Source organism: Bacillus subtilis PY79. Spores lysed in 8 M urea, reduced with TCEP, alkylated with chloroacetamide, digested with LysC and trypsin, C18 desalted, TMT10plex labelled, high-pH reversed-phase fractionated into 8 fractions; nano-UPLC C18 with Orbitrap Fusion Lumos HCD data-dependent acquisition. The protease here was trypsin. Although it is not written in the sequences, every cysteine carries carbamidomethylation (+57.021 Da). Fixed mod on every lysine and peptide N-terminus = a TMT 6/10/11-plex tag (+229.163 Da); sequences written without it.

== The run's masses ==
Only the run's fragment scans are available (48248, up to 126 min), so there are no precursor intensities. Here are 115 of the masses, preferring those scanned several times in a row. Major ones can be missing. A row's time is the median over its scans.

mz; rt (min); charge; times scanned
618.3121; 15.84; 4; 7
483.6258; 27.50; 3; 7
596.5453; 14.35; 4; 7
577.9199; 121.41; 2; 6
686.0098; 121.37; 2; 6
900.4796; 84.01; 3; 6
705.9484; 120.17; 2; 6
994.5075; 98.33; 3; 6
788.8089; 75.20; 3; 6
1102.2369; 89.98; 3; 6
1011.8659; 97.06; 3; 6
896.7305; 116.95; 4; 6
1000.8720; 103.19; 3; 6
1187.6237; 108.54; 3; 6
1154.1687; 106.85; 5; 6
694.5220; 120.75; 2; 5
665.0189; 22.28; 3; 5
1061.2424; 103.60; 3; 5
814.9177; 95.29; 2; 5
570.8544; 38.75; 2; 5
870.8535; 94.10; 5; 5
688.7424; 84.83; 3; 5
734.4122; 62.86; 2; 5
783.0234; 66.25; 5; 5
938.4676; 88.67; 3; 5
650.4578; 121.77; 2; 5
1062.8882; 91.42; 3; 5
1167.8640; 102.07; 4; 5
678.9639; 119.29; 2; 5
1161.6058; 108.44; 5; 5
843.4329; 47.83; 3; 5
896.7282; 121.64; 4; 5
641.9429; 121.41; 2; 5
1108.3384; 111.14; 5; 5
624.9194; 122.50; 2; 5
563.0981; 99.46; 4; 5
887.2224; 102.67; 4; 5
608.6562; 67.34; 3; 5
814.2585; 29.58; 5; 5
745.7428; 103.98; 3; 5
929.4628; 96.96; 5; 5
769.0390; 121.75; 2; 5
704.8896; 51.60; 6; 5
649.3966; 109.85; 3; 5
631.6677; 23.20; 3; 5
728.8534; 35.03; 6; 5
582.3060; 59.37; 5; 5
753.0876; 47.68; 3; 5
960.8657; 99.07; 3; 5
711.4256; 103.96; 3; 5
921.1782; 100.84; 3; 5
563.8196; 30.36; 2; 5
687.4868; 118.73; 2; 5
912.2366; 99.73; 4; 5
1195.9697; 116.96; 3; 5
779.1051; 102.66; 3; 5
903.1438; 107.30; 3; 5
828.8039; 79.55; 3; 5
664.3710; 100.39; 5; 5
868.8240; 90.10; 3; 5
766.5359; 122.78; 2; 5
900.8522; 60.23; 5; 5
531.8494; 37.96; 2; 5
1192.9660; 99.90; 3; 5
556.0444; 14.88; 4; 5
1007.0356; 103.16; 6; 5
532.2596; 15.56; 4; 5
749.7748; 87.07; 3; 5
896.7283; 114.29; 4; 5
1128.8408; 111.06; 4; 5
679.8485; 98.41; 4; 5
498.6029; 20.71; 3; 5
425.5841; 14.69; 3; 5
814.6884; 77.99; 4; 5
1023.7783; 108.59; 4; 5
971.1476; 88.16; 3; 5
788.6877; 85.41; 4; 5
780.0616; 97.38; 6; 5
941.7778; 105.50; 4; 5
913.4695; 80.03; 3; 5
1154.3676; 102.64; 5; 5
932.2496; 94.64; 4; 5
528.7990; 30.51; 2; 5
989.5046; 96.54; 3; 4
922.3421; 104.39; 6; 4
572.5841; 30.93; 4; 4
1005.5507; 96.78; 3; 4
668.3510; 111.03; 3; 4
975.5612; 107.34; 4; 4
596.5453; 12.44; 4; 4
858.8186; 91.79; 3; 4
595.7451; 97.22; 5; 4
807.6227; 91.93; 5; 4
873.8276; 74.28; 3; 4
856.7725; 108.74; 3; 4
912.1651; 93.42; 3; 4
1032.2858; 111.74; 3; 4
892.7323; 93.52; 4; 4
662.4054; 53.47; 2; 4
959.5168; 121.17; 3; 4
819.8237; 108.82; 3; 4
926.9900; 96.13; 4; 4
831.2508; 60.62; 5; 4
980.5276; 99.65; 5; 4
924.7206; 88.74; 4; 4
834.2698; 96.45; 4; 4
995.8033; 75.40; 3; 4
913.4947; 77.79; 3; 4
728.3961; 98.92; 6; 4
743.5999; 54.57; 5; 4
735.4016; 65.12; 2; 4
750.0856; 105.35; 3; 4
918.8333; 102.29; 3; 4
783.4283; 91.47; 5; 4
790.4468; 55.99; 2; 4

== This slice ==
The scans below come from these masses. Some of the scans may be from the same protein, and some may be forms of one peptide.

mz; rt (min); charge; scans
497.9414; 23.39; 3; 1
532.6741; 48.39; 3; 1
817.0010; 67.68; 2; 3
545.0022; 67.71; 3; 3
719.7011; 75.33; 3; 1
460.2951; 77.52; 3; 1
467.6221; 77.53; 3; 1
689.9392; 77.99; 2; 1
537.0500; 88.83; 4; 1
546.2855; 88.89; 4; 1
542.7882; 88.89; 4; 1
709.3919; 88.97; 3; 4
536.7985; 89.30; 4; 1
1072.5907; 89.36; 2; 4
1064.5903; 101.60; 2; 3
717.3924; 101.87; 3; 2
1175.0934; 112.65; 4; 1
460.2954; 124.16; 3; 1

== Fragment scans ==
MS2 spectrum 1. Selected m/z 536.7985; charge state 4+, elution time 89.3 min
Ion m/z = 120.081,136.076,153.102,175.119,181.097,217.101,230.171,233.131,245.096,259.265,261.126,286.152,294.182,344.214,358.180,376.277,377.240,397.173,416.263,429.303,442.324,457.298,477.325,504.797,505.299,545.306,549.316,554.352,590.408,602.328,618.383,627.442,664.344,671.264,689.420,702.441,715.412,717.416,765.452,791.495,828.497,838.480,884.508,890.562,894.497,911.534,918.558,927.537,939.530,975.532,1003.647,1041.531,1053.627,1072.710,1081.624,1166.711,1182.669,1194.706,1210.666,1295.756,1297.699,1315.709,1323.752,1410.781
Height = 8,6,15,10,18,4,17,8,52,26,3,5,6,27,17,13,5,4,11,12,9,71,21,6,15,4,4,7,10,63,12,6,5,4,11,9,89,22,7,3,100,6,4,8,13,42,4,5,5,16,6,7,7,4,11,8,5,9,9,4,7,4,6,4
Matched peaks:
immonium F	120.081
cleaved tag	230.171
y1+	376.277
b1+	377.240
y2+	477.325
b2+	505.299
y3+	590.408
b3+	618.383
b4+	765.452
b5+	894.497
b6+	1041.531
Best candidate: FQLFEM[Oxidation]PSETVLTK (0.90)

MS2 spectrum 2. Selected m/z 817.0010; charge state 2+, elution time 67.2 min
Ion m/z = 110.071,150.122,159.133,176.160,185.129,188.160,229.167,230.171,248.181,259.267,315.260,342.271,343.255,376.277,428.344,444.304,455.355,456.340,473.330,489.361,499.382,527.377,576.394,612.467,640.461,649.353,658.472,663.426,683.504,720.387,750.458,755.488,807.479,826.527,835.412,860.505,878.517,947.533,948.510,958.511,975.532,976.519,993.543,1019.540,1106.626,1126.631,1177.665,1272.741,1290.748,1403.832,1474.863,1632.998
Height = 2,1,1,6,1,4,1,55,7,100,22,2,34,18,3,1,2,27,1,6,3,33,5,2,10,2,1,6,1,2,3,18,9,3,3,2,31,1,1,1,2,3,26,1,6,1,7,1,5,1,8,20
Matched peaks:
int(IA)	185.129
cleaved tag	230.171
a1+	315.260
b1+	343.255
y1+	376.277
a2+	428.344
b2+	456.340
y2+	489.361
a3+	499.382
b3+	527.377
y3+	576.394
a4+	612.467
b4+	640.461
y4+	663.426
y5+	750.458
b5+	755.488
y6+	807.479
b6+	826.527
y7-H2O+	860.505
y7+	878.517
y8-H2O+	975.532
y8-NH3+	976.519
y8+	993.543
y9+	1106.626
b10-H2O+	1126.631
y10+	1177.665
y11-H2O+	1272.741
y11+	1290.748
precursor+	1632.998
Best candidate: IIAIN[Deamidated]AGSSSLK (0.99)

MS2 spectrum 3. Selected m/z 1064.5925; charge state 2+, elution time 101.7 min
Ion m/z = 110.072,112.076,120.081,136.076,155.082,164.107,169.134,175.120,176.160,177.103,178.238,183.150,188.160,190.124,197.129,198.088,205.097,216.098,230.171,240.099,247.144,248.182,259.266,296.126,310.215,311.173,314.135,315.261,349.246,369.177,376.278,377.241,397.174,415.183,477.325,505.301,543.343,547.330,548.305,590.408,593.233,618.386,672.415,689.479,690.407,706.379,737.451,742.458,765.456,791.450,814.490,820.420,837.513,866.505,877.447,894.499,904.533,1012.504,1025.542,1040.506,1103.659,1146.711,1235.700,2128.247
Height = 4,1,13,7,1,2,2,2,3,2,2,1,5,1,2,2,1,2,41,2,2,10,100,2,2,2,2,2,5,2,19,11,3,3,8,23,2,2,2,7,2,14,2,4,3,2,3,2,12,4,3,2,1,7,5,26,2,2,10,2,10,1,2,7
Relative to scan 1, the neutral mass is about 15.99 Da lighter. Recurring here: that scan's b1+, b2+, b3+, b4+, b5+, y1+, y2+ and y3+. Moved by the same mass: scan 1's b6+ to 1025.542.
Matched peaks:
immonium F	120.081
cleaved tag	230.171
int(PSE-H2O)	296.126
int(PSE)	314.135
a1+	349.246
y1+	376.278
b1+	377.241
int(PSET)	415.183
y2+	477.325
b2+	505.301
y3+	590.408
b3+	618.386
y4+	689.479
b4+	765.456
a5+	866.505
b5+	894.499
b6+	1025.542
y8+	1103.659
Best candidate: FQLFEMPSETVLTK (0.99)

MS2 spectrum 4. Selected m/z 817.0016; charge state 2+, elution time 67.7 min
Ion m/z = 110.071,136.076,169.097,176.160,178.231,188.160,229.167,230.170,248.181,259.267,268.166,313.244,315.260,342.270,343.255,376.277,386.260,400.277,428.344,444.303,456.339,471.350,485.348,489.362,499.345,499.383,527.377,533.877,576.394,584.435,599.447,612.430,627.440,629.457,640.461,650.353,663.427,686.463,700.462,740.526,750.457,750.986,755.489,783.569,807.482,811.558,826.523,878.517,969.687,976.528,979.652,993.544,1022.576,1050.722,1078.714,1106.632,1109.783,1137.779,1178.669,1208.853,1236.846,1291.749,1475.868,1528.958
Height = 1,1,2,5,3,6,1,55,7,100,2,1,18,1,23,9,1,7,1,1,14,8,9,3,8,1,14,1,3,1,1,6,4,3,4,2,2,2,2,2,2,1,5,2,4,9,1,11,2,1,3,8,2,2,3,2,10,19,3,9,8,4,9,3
The same precursor as scan 2. Recurring here: scan 2's y2+, y3+, y4+, y5+, y6+, y7+, y8+ and y9+.
Matched peaks:
cleaved tag	230.170
a1+	315.260
b1+	343.255
y1+	376.277
a2+	428.344
b2+	456.339
y2-H2O+	471.350
y2+	489.362
a3+	499.383
b3+	527.377
y3+	576.394
b4+	640.461
y4+	663.427
y5+	750.457
b5+	755.489
y6+	807.482
b6+	826.523
y7+	878.517
y8+	993.544
y9+	1106.632
Best candidate: IIAIN[Deamidated]AGSSSLK (0.99)

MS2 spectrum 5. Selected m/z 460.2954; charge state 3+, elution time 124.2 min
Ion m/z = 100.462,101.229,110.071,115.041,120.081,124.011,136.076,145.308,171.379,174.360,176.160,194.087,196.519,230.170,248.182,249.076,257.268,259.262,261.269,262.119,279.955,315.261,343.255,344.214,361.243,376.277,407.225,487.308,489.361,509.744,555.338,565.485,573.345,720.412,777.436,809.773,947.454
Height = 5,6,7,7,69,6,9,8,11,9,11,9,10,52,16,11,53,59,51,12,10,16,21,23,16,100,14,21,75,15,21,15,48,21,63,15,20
Matched peaks:
immonium F	120.081
cleaved tag	230.170
a1+	315.261
b1+	343.255
y1+	376.277
y2+	489.361
b3-H2O+	555.338
b3+	573.345
b4+	720.412
b5+	777.436
Best candidate: LTEFGIIK (0.99)

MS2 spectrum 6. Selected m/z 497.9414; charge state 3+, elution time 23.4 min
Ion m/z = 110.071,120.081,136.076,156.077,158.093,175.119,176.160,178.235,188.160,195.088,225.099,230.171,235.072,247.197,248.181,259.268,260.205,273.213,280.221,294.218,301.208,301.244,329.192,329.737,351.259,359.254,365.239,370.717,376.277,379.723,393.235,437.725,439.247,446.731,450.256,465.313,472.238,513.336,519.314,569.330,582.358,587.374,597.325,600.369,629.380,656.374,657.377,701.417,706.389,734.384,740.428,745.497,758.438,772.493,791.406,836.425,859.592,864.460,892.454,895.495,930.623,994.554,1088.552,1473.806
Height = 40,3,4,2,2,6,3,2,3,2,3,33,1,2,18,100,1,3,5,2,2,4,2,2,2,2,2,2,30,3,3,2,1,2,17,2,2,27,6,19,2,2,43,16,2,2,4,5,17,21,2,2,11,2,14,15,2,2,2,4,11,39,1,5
Matched peaks:
immonium H	110.071
immonium F	120.081
immonium Y	136.076
int(HG)	195.088
int(SH)	225.099
cleaved tag	230.171
y1-NH3+	359.254
a1+	365.239
y5-H2O++	370.717
y1+	376.277
y5++	379.723
b1+	393.235
b6-H2O++	437.725
y6-H2O++	439.247
b6++	446.731
b2+	450.256
y2+	513.336
a3+	569.330
y3-H2O+	582.358
b3+	597.325
y3+	600.369
y4+	701.417
a4+	706.389
b4+	734.384
y5-H2O+	740.428
y5+	758.438
b5+	791.406
a6+	864.460
b6+	892.454
y6+	895.495
Best candidate: YGFHGTSHK (0.99)

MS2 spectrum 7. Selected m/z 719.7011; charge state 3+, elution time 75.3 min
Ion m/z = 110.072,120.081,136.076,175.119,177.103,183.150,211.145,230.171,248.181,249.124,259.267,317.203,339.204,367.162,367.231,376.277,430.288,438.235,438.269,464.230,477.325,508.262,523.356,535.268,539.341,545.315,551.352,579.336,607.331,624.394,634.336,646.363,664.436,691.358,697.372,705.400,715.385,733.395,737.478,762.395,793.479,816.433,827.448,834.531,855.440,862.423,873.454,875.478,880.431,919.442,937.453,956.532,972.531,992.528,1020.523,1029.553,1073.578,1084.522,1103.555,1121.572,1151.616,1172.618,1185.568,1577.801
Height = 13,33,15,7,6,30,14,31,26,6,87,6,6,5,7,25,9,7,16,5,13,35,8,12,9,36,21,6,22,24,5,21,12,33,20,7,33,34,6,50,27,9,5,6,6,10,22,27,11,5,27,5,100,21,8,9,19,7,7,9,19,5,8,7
Matched peaks:
immonium F	120.081
y1+	175.119
int(PL-CO)	183.150
int(PL)	211.145
cleaved tag	230.171
int(FT)	249.124
b1+	317.203
int(PLAG)	339.204
b2+	430.288
y4+	464.230
y5+	535.268
b3+	545.315
y6+	634.336
b4+	646.363
y7+	691.358
a5+	705.400
b5-H2O+	715.385
b5+	733.395
y8+	762.395
b6-CH4SO+	816.433
b6-H2O+	862.423
b7-CH4SO+	873.454
y9+	875.478
b6+	880.431
b7-H2O+	919.442
b7+	937.453
y10+	972.531
b8-CH4SO+	1020.523
y11+	1073.578
b8+	1084.522
b9-CH4SO+	1121.572
b9+	1185.568
Best candidate: SIDTSM[Oxidation]GFTPLAGVAMGTR (0.99)

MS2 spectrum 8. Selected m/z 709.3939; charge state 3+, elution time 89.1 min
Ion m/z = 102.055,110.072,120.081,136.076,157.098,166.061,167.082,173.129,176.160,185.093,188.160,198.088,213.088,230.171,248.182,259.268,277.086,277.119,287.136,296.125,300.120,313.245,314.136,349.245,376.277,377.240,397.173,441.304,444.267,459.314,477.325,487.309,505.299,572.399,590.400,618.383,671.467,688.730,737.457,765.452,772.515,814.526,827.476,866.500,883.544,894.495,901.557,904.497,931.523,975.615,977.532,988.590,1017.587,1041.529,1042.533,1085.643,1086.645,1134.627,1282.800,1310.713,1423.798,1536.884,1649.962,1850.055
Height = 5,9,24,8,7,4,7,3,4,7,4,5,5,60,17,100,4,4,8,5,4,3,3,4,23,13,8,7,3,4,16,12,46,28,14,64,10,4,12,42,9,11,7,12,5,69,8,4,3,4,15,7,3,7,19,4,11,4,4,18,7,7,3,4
Matched peaks: no ion series assigned
Best candidate: unknown

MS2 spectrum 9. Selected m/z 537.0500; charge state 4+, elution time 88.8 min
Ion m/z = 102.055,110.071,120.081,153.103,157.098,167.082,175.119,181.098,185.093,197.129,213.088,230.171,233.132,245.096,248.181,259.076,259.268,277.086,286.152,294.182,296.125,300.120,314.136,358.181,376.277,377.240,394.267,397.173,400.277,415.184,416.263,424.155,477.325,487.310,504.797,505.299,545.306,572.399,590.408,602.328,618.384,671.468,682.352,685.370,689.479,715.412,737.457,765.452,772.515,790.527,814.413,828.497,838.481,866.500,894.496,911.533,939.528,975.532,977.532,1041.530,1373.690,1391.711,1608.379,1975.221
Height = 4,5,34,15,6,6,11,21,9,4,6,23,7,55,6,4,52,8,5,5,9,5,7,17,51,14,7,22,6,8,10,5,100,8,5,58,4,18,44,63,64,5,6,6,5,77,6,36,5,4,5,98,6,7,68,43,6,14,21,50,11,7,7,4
Matched peaks:
immonium E	102.055
immonium F	120.081
int(PS-CO)	157.098
int(PS-H2O)	167.082
int(PS)	185.093
cleaved tag	230.171
int(M[Oxidation]P)	245.096
int(EM[Oxidation]-H2O)	259.076
int(EM[Oxidation])	277.086
int(PSE-H2O)	296.125
int(PSE)	314.136
y1+	376.277
b1+	377.240
int(PSET)	415.184
int(FEM[Oxidation])	424.155
y2+	477.325
b2+	505.299
y3-H2O+	572.399
y3+	590.408
b3+	618.384
y4-H2O+	671.468
y4+	689.479
a4+	737.457
b4+	765.452
y5-H2O+	772.515
y5+	790.527
a5+	866.500
b5+	894.496
b6-CH4SO+	977.532
b6+	1041.530
b10-CH4SO+	1391.711
Best candidate: FQLFEM[Oxidation]PSETVLTK with an M+1 precursor (0.99)

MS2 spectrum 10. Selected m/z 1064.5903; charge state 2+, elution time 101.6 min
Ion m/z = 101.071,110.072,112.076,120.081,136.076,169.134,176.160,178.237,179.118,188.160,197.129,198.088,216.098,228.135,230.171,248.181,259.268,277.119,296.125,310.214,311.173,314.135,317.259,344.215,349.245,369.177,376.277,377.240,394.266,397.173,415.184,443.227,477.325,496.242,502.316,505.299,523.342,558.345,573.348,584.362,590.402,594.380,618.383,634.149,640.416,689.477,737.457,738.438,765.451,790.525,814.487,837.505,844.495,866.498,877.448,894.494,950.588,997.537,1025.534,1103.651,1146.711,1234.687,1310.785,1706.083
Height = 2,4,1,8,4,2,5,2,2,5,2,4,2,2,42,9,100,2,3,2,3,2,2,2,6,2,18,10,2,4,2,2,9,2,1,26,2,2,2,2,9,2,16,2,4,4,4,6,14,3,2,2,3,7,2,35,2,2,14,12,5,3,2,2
Same precursor as scan 3 and at about the same time. The peaks in common include that scan's b3+, b4+, b5+, b6+, y1+, y2+, y4+ and y8+.
Matched peaks:
immonium Q	101.071
immonium F	120.081
cleaved tag	230.171
int(FE)	277.119
int(PSE-H2O)	296.125
int(PSE)	314.135
a1+	349.245
y1+	376.277
b1+	377.240
int(PSET)	415.184
y2+	477.325
b2+	505.299
b3+	618.383
y4+	689.477
a4+	737.457
b4+	765.451
y5+	790.525
a5+	866.498
b5+	894.494
a6+	997.537
b6+	1025.534
y8+	1103.651
y9+	1234.687
Best candidate: FQLFEMPSETVLTK (0.99)

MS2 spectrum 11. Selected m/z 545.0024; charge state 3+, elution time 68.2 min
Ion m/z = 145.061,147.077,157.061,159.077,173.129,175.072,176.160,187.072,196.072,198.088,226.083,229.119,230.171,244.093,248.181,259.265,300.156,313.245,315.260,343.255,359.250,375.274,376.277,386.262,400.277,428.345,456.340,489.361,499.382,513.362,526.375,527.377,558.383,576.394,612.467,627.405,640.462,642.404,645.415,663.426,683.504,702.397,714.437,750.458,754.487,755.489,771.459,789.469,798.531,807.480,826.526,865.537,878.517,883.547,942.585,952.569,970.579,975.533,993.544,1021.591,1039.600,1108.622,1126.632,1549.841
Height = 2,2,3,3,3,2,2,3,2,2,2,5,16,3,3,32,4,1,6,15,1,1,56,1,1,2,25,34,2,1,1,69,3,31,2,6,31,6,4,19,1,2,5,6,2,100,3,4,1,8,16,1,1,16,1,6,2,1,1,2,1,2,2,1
The same neutral mass as scan 2, in a different charge state. The peaks in common include that scan's y1+, y2+, y3+, y4+, y5+, y6+, y7+ and y8+.
Matched peaks:
int(GS)	145.061
int(SS-CO)	147.077
int(SS-H2O)	157.061
int(N[Deamidated]A-CO)	159.077
int(SS)	175.072
int(N[Deamidated]A)	187.072
int(IN[Deamidated])	229.119
cleaved tag	230.171
int(N[Deamidated]AG)	244.093
int(AIN[Deamidated])	300.156
a1+	315.260
b1+	343.255
y1-NH3+	359.250
y1+	376.277
a2+	428.345
b2+	456.340
y2+	489.361
a3+	499.382
b3+	527.377
y3-H2O+	558.383
y3+	576.394
a4+	612.467
b4+	640.462
y4-H2O+	645.415
y4+	663.426
y5+	750.458
b5+	755.489
y6-H2O+	789.469
a6+	798.531
y6+	807.480
b6+	826.526
b7-H2O+	865.537
y7+	878.517
b7+	883.547
a8+	942.585
b8-H2O+	952.569
b8+	970.579
y8-H2O+	975.533
y8+	993.544
b9-H2O+	1039.600
b10-H2O+	1126.632
Best candidate: IIAIN[Deamidated]AGSSSLK (0.99)

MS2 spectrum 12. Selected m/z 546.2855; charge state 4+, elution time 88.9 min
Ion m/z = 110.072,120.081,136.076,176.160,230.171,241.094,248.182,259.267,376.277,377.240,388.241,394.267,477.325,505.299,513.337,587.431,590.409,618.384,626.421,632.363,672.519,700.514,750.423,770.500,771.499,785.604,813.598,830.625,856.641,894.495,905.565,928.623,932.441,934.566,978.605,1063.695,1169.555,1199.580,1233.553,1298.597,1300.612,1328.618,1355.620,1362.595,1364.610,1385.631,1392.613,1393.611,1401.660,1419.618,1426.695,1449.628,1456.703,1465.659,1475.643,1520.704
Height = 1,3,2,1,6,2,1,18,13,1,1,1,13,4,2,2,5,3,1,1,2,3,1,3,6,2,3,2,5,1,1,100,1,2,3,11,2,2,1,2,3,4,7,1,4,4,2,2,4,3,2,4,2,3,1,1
Compared with scan 1, the neutral mass is about 37.95 Da heavier. Recurring here: that scan's b1+, b2+, b3+, y1+, y2+ and y3+. Moved by the same mass: scan 1's b5+ to 932.441.
Matched peaks:
immonium F	120.081
cleaved tag	230.171
y1+	376.277
b1+	377.240
y2+	477.325
b2+	505.299
y3+	590.409
b3+	618.384
b5+	932.441
a9+	1364.610
b9+	1392.613
b9+ 13C	1393.611
b10-H2O+	1475.643
Best candidate: FQLFEM[Oxidation]PSETVLTK with a calcium ion in place of two protons (+37.947 Da) (unlocalised) (0.90)

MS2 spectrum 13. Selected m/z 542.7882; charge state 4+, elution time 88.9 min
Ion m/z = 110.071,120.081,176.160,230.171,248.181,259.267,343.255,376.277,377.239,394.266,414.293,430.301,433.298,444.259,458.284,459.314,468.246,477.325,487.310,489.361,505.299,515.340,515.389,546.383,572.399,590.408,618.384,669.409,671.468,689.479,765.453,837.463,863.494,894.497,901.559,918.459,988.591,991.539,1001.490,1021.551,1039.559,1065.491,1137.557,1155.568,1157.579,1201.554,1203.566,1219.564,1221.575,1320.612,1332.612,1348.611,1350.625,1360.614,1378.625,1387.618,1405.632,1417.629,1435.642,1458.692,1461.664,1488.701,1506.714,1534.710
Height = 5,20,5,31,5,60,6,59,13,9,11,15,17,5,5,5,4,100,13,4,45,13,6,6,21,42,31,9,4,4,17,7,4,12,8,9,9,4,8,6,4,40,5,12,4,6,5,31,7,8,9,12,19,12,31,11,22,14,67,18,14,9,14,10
Compared with scan 1, this peptide measures about 23.96 Da heavier. Shared peaks include that scan's b1+, b2+, b3+, b4+, y1+, y2+ and y3+. Shifted by that mass: that scan's b5+ to 918.459, b6+ to 1065.491.
Matched peaks:
immonium F	120.081
cleaved tag	230.171
y1+	376.277
b1+	377.239
y2-H2O+	459.314
y2+	477.325
b2+	505.299
y3-H2O+	572.399
y3+	590.408
b3+	618.384
y4-H2O+	671.468
y4+	689.479
b4+	765.453
y6-H2O+	901.559
b5+	918.459
y7-H2O+	988.591
b6-CH4SO+	1001.490
b6+	1065.491
a9+	1350.625
b9-H2O+	1360.614
b9+	1378.625
b10-H2O+	1461.664
Best candidate: FQLFEM[Oxidation]PSETVLTK, carrying an aluminium ion in place of three protons (+23.958 Da) at an undetermined site (0.90)

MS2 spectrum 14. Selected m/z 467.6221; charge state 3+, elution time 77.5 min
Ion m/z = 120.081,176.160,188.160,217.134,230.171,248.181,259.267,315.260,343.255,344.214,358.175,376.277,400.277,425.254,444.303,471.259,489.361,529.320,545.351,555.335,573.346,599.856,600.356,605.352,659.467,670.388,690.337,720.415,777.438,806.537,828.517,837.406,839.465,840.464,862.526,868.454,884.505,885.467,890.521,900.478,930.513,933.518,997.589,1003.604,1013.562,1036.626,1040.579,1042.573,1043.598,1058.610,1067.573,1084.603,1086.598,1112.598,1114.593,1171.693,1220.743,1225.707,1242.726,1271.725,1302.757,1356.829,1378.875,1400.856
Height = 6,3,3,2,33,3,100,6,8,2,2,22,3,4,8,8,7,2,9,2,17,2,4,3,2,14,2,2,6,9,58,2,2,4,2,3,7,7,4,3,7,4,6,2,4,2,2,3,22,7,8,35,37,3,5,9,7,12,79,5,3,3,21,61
Matched peaks: no ion series assigned
Best candidate: none found

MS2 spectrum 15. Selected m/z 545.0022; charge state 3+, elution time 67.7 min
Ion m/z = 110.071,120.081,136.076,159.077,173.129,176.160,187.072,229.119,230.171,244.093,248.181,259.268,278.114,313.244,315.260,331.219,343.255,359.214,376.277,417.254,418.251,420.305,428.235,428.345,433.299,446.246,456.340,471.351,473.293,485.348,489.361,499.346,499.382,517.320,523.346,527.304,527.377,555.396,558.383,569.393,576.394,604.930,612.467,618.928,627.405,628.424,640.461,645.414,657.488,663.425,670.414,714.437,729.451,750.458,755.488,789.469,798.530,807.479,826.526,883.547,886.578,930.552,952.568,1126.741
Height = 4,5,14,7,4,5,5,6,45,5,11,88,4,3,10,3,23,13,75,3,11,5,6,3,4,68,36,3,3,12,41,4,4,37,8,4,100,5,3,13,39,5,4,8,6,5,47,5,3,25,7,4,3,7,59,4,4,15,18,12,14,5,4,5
Same precursor as scan 11. The peaks in common include that scan's b6+, b7+, y1+, y2+, y3+, y4+, y5+ and y6+.
Matched peaks:
int(N[Deamidated]A-CO)	159.077
int(N[Deamidated]A)	187.072
int(IN[Deamidated])	229.119
cleaved tag	230.171
int(N[Deamidated]AG)	244.093
a1+	315.260
b1+	343.255
y1+	376.277
a2+	428.345
b2+	456.340
y2-H2O+	471.351
y2+	489.361
a3+	499.382
b3+	527.377
y3-H2O+	558.383
y3+	576.394
a4+	612.467
b4+	640.461
y4-H2O+	645.414
y4+	663.425
y5+	750.458
b5+	755.488
y6-H2O+	789.469
a6+	798.530
y6+	807.479
b6+	826.526
b7+	883.547
b8-H2O+	952.568
Best candidate: IIAIN[Deamidated]AGSSSLK (0.99)

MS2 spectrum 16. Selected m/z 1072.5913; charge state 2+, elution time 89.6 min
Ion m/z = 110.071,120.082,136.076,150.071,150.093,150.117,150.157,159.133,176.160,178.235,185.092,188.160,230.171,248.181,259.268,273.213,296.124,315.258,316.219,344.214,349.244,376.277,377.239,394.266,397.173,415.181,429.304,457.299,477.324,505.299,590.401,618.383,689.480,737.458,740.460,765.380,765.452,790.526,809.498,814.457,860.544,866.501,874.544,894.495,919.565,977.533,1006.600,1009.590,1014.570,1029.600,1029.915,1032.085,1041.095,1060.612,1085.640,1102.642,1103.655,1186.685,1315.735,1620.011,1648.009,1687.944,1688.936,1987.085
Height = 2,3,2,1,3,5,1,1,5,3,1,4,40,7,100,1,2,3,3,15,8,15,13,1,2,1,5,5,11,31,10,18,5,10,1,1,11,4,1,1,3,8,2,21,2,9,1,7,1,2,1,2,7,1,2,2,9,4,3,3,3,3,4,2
The same neutral mass as scan 1, at another charge and at about the same time. The peaks in common include scan 1's b1+, b2+, b3+, b4+, b5+, y1+ and y2+.
Matched peaks:
immonium F	120.082
cleaved tag	230.171
a1+	349.244
y1+	376.277
b1+	377.239
int(PSET)	415.181
y2+	477.324
b2+	505.299
b3+	618.383
y4+	689.480
a4+	737.458
b4+	765.452
y5+	790.526
a5+	866.501
b5+	894.495
y6+	919.565
b6-CH4SO+	977.533
y7+	1006.600
y8-H2O+	1085.640
y8+	1103.655
y9-CH4SO+	1186.685
y10-CH4SO+	1315.735
Best candidate: FQLFEM[Oxidation]PSETVLTK (0.99)

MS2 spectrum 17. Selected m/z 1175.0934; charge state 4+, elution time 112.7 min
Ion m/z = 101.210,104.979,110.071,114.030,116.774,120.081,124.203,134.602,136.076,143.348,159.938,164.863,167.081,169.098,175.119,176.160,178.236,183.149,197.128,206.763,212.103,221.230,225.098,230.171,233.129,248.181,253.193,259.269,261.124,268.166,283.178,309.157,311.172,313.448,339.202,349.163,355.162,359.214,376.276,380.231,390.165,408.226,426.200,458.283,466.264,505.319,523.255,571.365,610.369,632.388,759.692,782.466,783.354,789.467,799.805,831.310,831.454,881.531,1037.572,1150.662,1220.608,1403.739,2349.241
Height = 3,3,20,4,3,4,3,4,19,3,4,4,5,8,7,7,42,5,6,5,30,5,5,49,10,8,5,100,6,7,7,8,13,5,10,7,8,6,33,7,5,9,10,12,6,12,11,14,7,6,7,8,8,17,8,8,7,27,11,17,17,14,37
Matched peaks:
immonium H	110.071
immonium F	120.081
immonium Y	136.076
cleaved tag	230.171
int(VPA)	268.166
int(PNV)	311.172
int(PAVA)	339.202
int(PEQ)	355.162
b1+	359.214
y1+	376.276
int(PYE)	390.165
int(PNVP)	408.226
b2+	458.283
y2+	505.319
b3+	571.365
b5+	782.466
y4+	831.454
b6+	881.531
y7+	1220.608
Best candidate: EVLPNVPAVAVFDTAFHQTMPEQSYLYSLPYEYYEK (0.90)

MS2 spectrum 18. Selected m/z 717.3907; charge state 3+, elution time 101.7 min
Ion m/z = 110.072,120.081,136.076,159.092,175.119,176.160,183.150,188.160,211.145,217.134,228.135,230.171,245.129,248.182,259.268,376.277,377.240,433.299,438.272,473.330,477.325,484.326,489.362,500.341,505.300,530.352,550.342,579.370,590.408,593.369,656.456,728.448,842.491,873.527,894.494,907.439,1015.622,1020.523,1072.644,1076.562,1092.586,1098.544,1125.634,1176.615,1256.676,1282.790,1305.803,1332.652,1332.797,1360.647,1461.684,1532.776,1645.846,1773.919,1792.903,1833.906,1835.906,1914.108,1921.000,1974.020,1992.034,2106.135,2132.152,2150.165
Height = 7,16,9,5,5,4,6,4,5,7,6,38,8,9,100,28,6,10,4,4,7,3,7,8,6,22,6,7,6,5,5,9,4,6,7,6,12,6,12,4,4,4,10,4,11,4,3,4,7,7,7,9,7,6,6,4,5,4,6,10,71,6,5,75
Relative to scan 3, this peptide measures about 21.98 Da heavier. The peaks in common include that scan's b1+, b2+, b5+, y1+, y2+ and y3+. Shifted by that mass: that scan's y8+ to 1125.634.
Matched peaks:
immonium F	120.081
cleaved tag	230.171
y1+	376.277
b1+	377.240
y2+	477.325
b2+	505.300
y3+	590.408
b5+	894.494
y8+	1125.634
y9+	1256.676
a9+	1332.652
b9+	1360.647
b10+	1461.684
y11+	1532.776
y13+	1773.919
precursor+	2150.165
Best candidate: FQLFEMPSETVLTK and a sodium ion in place of a proton (+21.982 Da), position not fixed by the fragments (0.90)

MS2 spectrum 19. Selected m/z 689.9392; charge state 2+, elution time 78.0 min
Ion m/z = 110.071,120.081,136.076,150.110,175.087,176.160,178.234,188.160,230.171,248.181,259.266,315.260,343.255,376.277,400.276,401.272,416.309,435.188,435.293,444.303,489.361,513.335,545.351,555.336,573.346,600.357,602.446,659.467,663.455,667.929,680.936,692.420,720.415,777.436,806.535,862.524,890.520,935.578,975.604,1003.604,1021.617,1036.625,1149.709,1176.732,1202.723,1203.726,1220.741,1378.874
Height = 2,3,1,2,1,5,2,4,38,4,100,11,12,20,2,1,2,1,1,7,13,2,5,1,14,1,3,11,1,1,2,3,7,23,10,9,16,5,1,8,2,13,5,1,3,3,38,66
The same neutral mass as scan 5, at another charge, but 46 min earlier. Recurring here: that scan's b1+, b3+, b4+, b5+, y1+ and y2+.
Matched peaks:
immonium F	120.081
cleaved tag	230.171
a1+	315.260
b1+	343.255
y1+	376.277
a2+	416.309
int(TEFG)	435.188
b2+	444.303
y2+	489.361
a3+	545.351
b3-H2O+	555.336
b3+	573.346
y3+	602.446
y4+	659.467
precursor-H2O++	680.936
a4+	692.420
b4+	720.415
b5+	777.436
y5+	806.535
a6+	862.524
b6+	890.520
y6+	935.578
a7+	975.604
b7+	1003.604
y7+	1036.625
precursor+	1378.874
Best candidate: LTEFGIIK (0.99)

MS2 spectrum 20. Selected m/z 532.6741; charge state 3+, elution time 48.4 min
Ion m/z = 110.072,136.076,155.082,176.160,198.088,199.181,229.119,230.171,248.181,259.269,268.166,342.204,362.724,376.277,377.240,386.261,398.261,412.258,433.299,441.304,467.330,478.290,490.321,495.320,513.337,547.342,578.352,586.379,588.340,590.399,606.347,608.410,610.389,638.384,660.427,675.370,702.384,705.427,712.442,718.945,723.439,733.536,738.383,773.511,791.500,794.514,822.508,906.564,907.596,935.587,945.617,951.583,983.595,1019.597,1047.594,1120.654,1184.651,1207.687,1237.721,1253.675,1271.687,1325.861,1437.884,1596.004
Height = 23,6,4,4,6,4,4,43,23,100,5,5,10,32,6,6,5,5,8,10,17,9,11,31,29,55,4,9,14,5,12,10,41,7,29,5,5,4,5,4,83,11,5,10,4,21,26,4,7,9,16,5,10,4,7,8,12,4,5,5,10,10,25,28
Matched peaks: no ion series assigned
Best candidate: not identified

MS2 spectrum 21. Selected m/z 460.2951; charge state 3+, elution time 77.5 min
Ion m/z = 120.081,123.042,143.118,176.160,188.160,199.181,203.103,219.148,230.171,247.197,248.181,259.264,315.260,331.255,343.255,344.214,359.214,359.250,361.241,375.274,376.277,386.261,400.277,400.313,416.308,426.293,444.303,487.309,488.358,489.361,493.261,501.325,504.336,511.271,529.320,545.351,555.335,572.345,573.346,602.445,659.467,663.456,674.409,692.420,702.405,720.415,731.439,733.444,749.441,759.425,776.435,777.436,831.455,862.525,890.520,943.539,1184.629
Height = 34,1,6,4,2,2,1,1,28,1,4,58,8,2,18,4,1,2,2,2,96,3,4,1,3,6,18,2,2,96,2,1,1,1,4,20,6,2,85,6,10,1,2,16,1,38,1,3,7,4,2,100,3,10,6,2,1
Same neutral mass as scan 19, at another charge and at about the same time. Shared peaks include that scan's b3+, b4+, b5+, b6+, y1+, y2+, y3+ and y4+.
Matched peaks:
immonium F	120.081
cleaved tag	230.171
a1+	315.260
b1+	343.255
y1-NH3+	359.250
y1+	376.277
a2+	416.308
b2-H2O+	426.293
b2+	444.303
y2+	489.361
a3+	545.351
b3-H2O+	555.335
b3+	573.346
y3+	602.445
y4+	659.467
a4+	692.420
b4-H2O+	702.405
b4+	720.415
a5+	749.441
b5-H2O+	759.425
b5+	777.436
a6+	862.525
b6+	890.520
Best candidate: LTEFGIIK (0.99)

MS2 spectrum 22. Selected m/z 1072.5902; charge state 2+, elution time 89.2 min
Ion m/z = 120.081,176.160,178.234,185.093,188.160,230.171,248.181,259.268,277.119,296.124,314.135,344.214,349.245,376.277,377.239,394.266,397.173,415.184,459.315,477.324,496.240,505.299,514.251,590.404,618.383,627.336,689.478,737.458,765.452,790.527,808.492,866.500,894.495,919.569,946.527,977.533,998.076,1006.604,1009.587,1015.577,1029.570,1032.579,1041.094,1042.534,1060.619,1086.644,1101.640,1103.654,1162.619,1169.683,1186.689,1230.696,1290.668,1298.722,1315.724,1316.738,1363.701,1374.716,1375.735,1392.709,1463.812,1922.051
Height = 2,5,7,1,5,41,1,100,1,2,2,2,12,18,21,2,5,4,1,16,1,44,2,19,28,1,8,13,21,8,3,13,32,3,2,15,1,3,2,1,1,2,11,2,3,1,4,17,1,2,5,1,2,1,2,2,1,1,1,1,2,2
The same neutral mass as scan 1, in a different charge state and at about the same time. Recurring here: that scan's b1+, b2+, b3+, b4+, b5+, y1+, y2+ and y3+.
Matched peaks:
immonium F	120.081
int(PS)	185.093
cleaved tag	230.171
int(FE)	277.119
int(PSE-H2O)	296.124
int(PSE)	314.135
a1+	349.245
y1+	376.277
b1+	377.239
int(PSET)	415.184
y2-H2O+	459.315
y2+	477.324
b2+	505.299
int(PSETV)	514.251
y3+	590.404
b3+	618.383
int(PSETVL)	627.336
y4+	689.478
a4+	737.458
b4+	765.452
y5+	790.527
a5+	866.500
b5+	894.495
y6+	919.569
b6-CH4SO+	977.533
y7+	1006.604
y8+	1103.654
y9-CH4SO+	1186.689
b9-CH4SO+	1290.668
Best candidate: FQLFEM[Oxidation]PSETVLTK (0.99)

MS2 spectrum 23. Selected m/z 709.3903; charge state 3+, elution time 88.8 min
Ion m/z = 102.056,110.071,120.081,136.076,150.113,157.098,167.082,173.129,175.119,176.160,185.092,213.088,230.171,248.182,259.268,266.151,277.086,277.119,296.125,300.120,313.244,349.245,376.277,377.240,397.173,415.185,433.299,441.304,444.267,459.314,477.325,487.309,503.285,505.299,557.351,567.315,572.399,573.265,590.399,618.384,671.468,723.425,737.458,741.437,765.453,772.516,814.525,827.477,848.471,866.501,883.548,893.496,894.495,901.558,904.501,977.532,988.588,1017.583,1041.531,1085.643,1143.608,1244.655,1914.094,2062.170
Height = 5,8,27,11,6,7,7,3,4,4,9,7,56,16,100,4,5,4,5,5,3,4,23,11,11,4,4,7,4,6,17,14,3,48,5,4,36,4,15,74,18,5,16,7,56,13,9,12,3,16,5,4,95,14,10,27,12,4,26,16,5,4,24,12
Matched peaks: no ion series assigned
Best candidate: unknown

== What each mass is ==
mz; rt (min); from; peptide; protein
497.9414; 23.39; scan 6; YGFHGTSHK; ackA
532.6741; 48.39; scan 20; unlabelled; -
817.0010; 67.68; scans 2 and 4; IIAIN[Deamidated]AGSSSLK; ackA
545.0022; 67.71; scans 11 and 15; IIAIN[Deamidated]AGSSSLK; ackA
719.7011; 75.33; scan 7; SIDTSM[Oxidation]GFTPLAGVAMGTR; ackA
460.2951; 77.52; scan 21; LTEFGIIK; ackA
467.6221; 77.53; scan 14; unlabelled; -
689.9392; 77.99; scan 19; LTEFGIIK; ackA
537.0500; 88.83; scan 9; FQLFEM[Oxidation]PSETVLTK with an M+1 precursor; ackA
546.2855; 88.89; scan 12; FQLFEM[Oxidation]PSETVLTK with a calcium ion in place of two protons (+37.947 Da) (unlocalised); ackA
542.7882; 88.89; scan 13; FQLFEM[Oxidation]PSETVLTK, carrying an aluminium ion in place of three protons (+23.958 Da) at an undetermined site; ackA
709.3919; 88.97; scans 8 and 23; unlabelled; -
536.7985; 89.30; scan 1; FQLFEM[Oxidation]PSETVLTK; ackA
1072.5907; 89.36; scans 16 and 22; FQLFEM[Oxidation]PSETVLTK; ackA
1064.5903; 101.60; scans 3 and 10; FQLFEMPSETVLTK; ackA
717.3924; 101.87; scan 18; FQLFEMPSETVLTK, carrying a sodium ion in place of a proton (+21.982 Da) at an undetermined site; ackA
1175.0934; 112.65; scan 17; EVLPNVPAVAVFDTAFHQTMPEQSYLYSLPYEYYEK; ackA
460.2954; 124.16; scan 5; LTEFGIIK; ackA

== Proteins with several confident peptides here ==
- Scans 1, 2, 3, 4, 5, 6, 7, 9, 10, 11, 12, 13, 15, 16, 17, 18, 19, 21 and 22: 6 peptides of Acetate kinase (ackA, P37877). These scans cover residues 4-29, 71-78, 134-169, 175-183 and 221-239 of its 395 residues.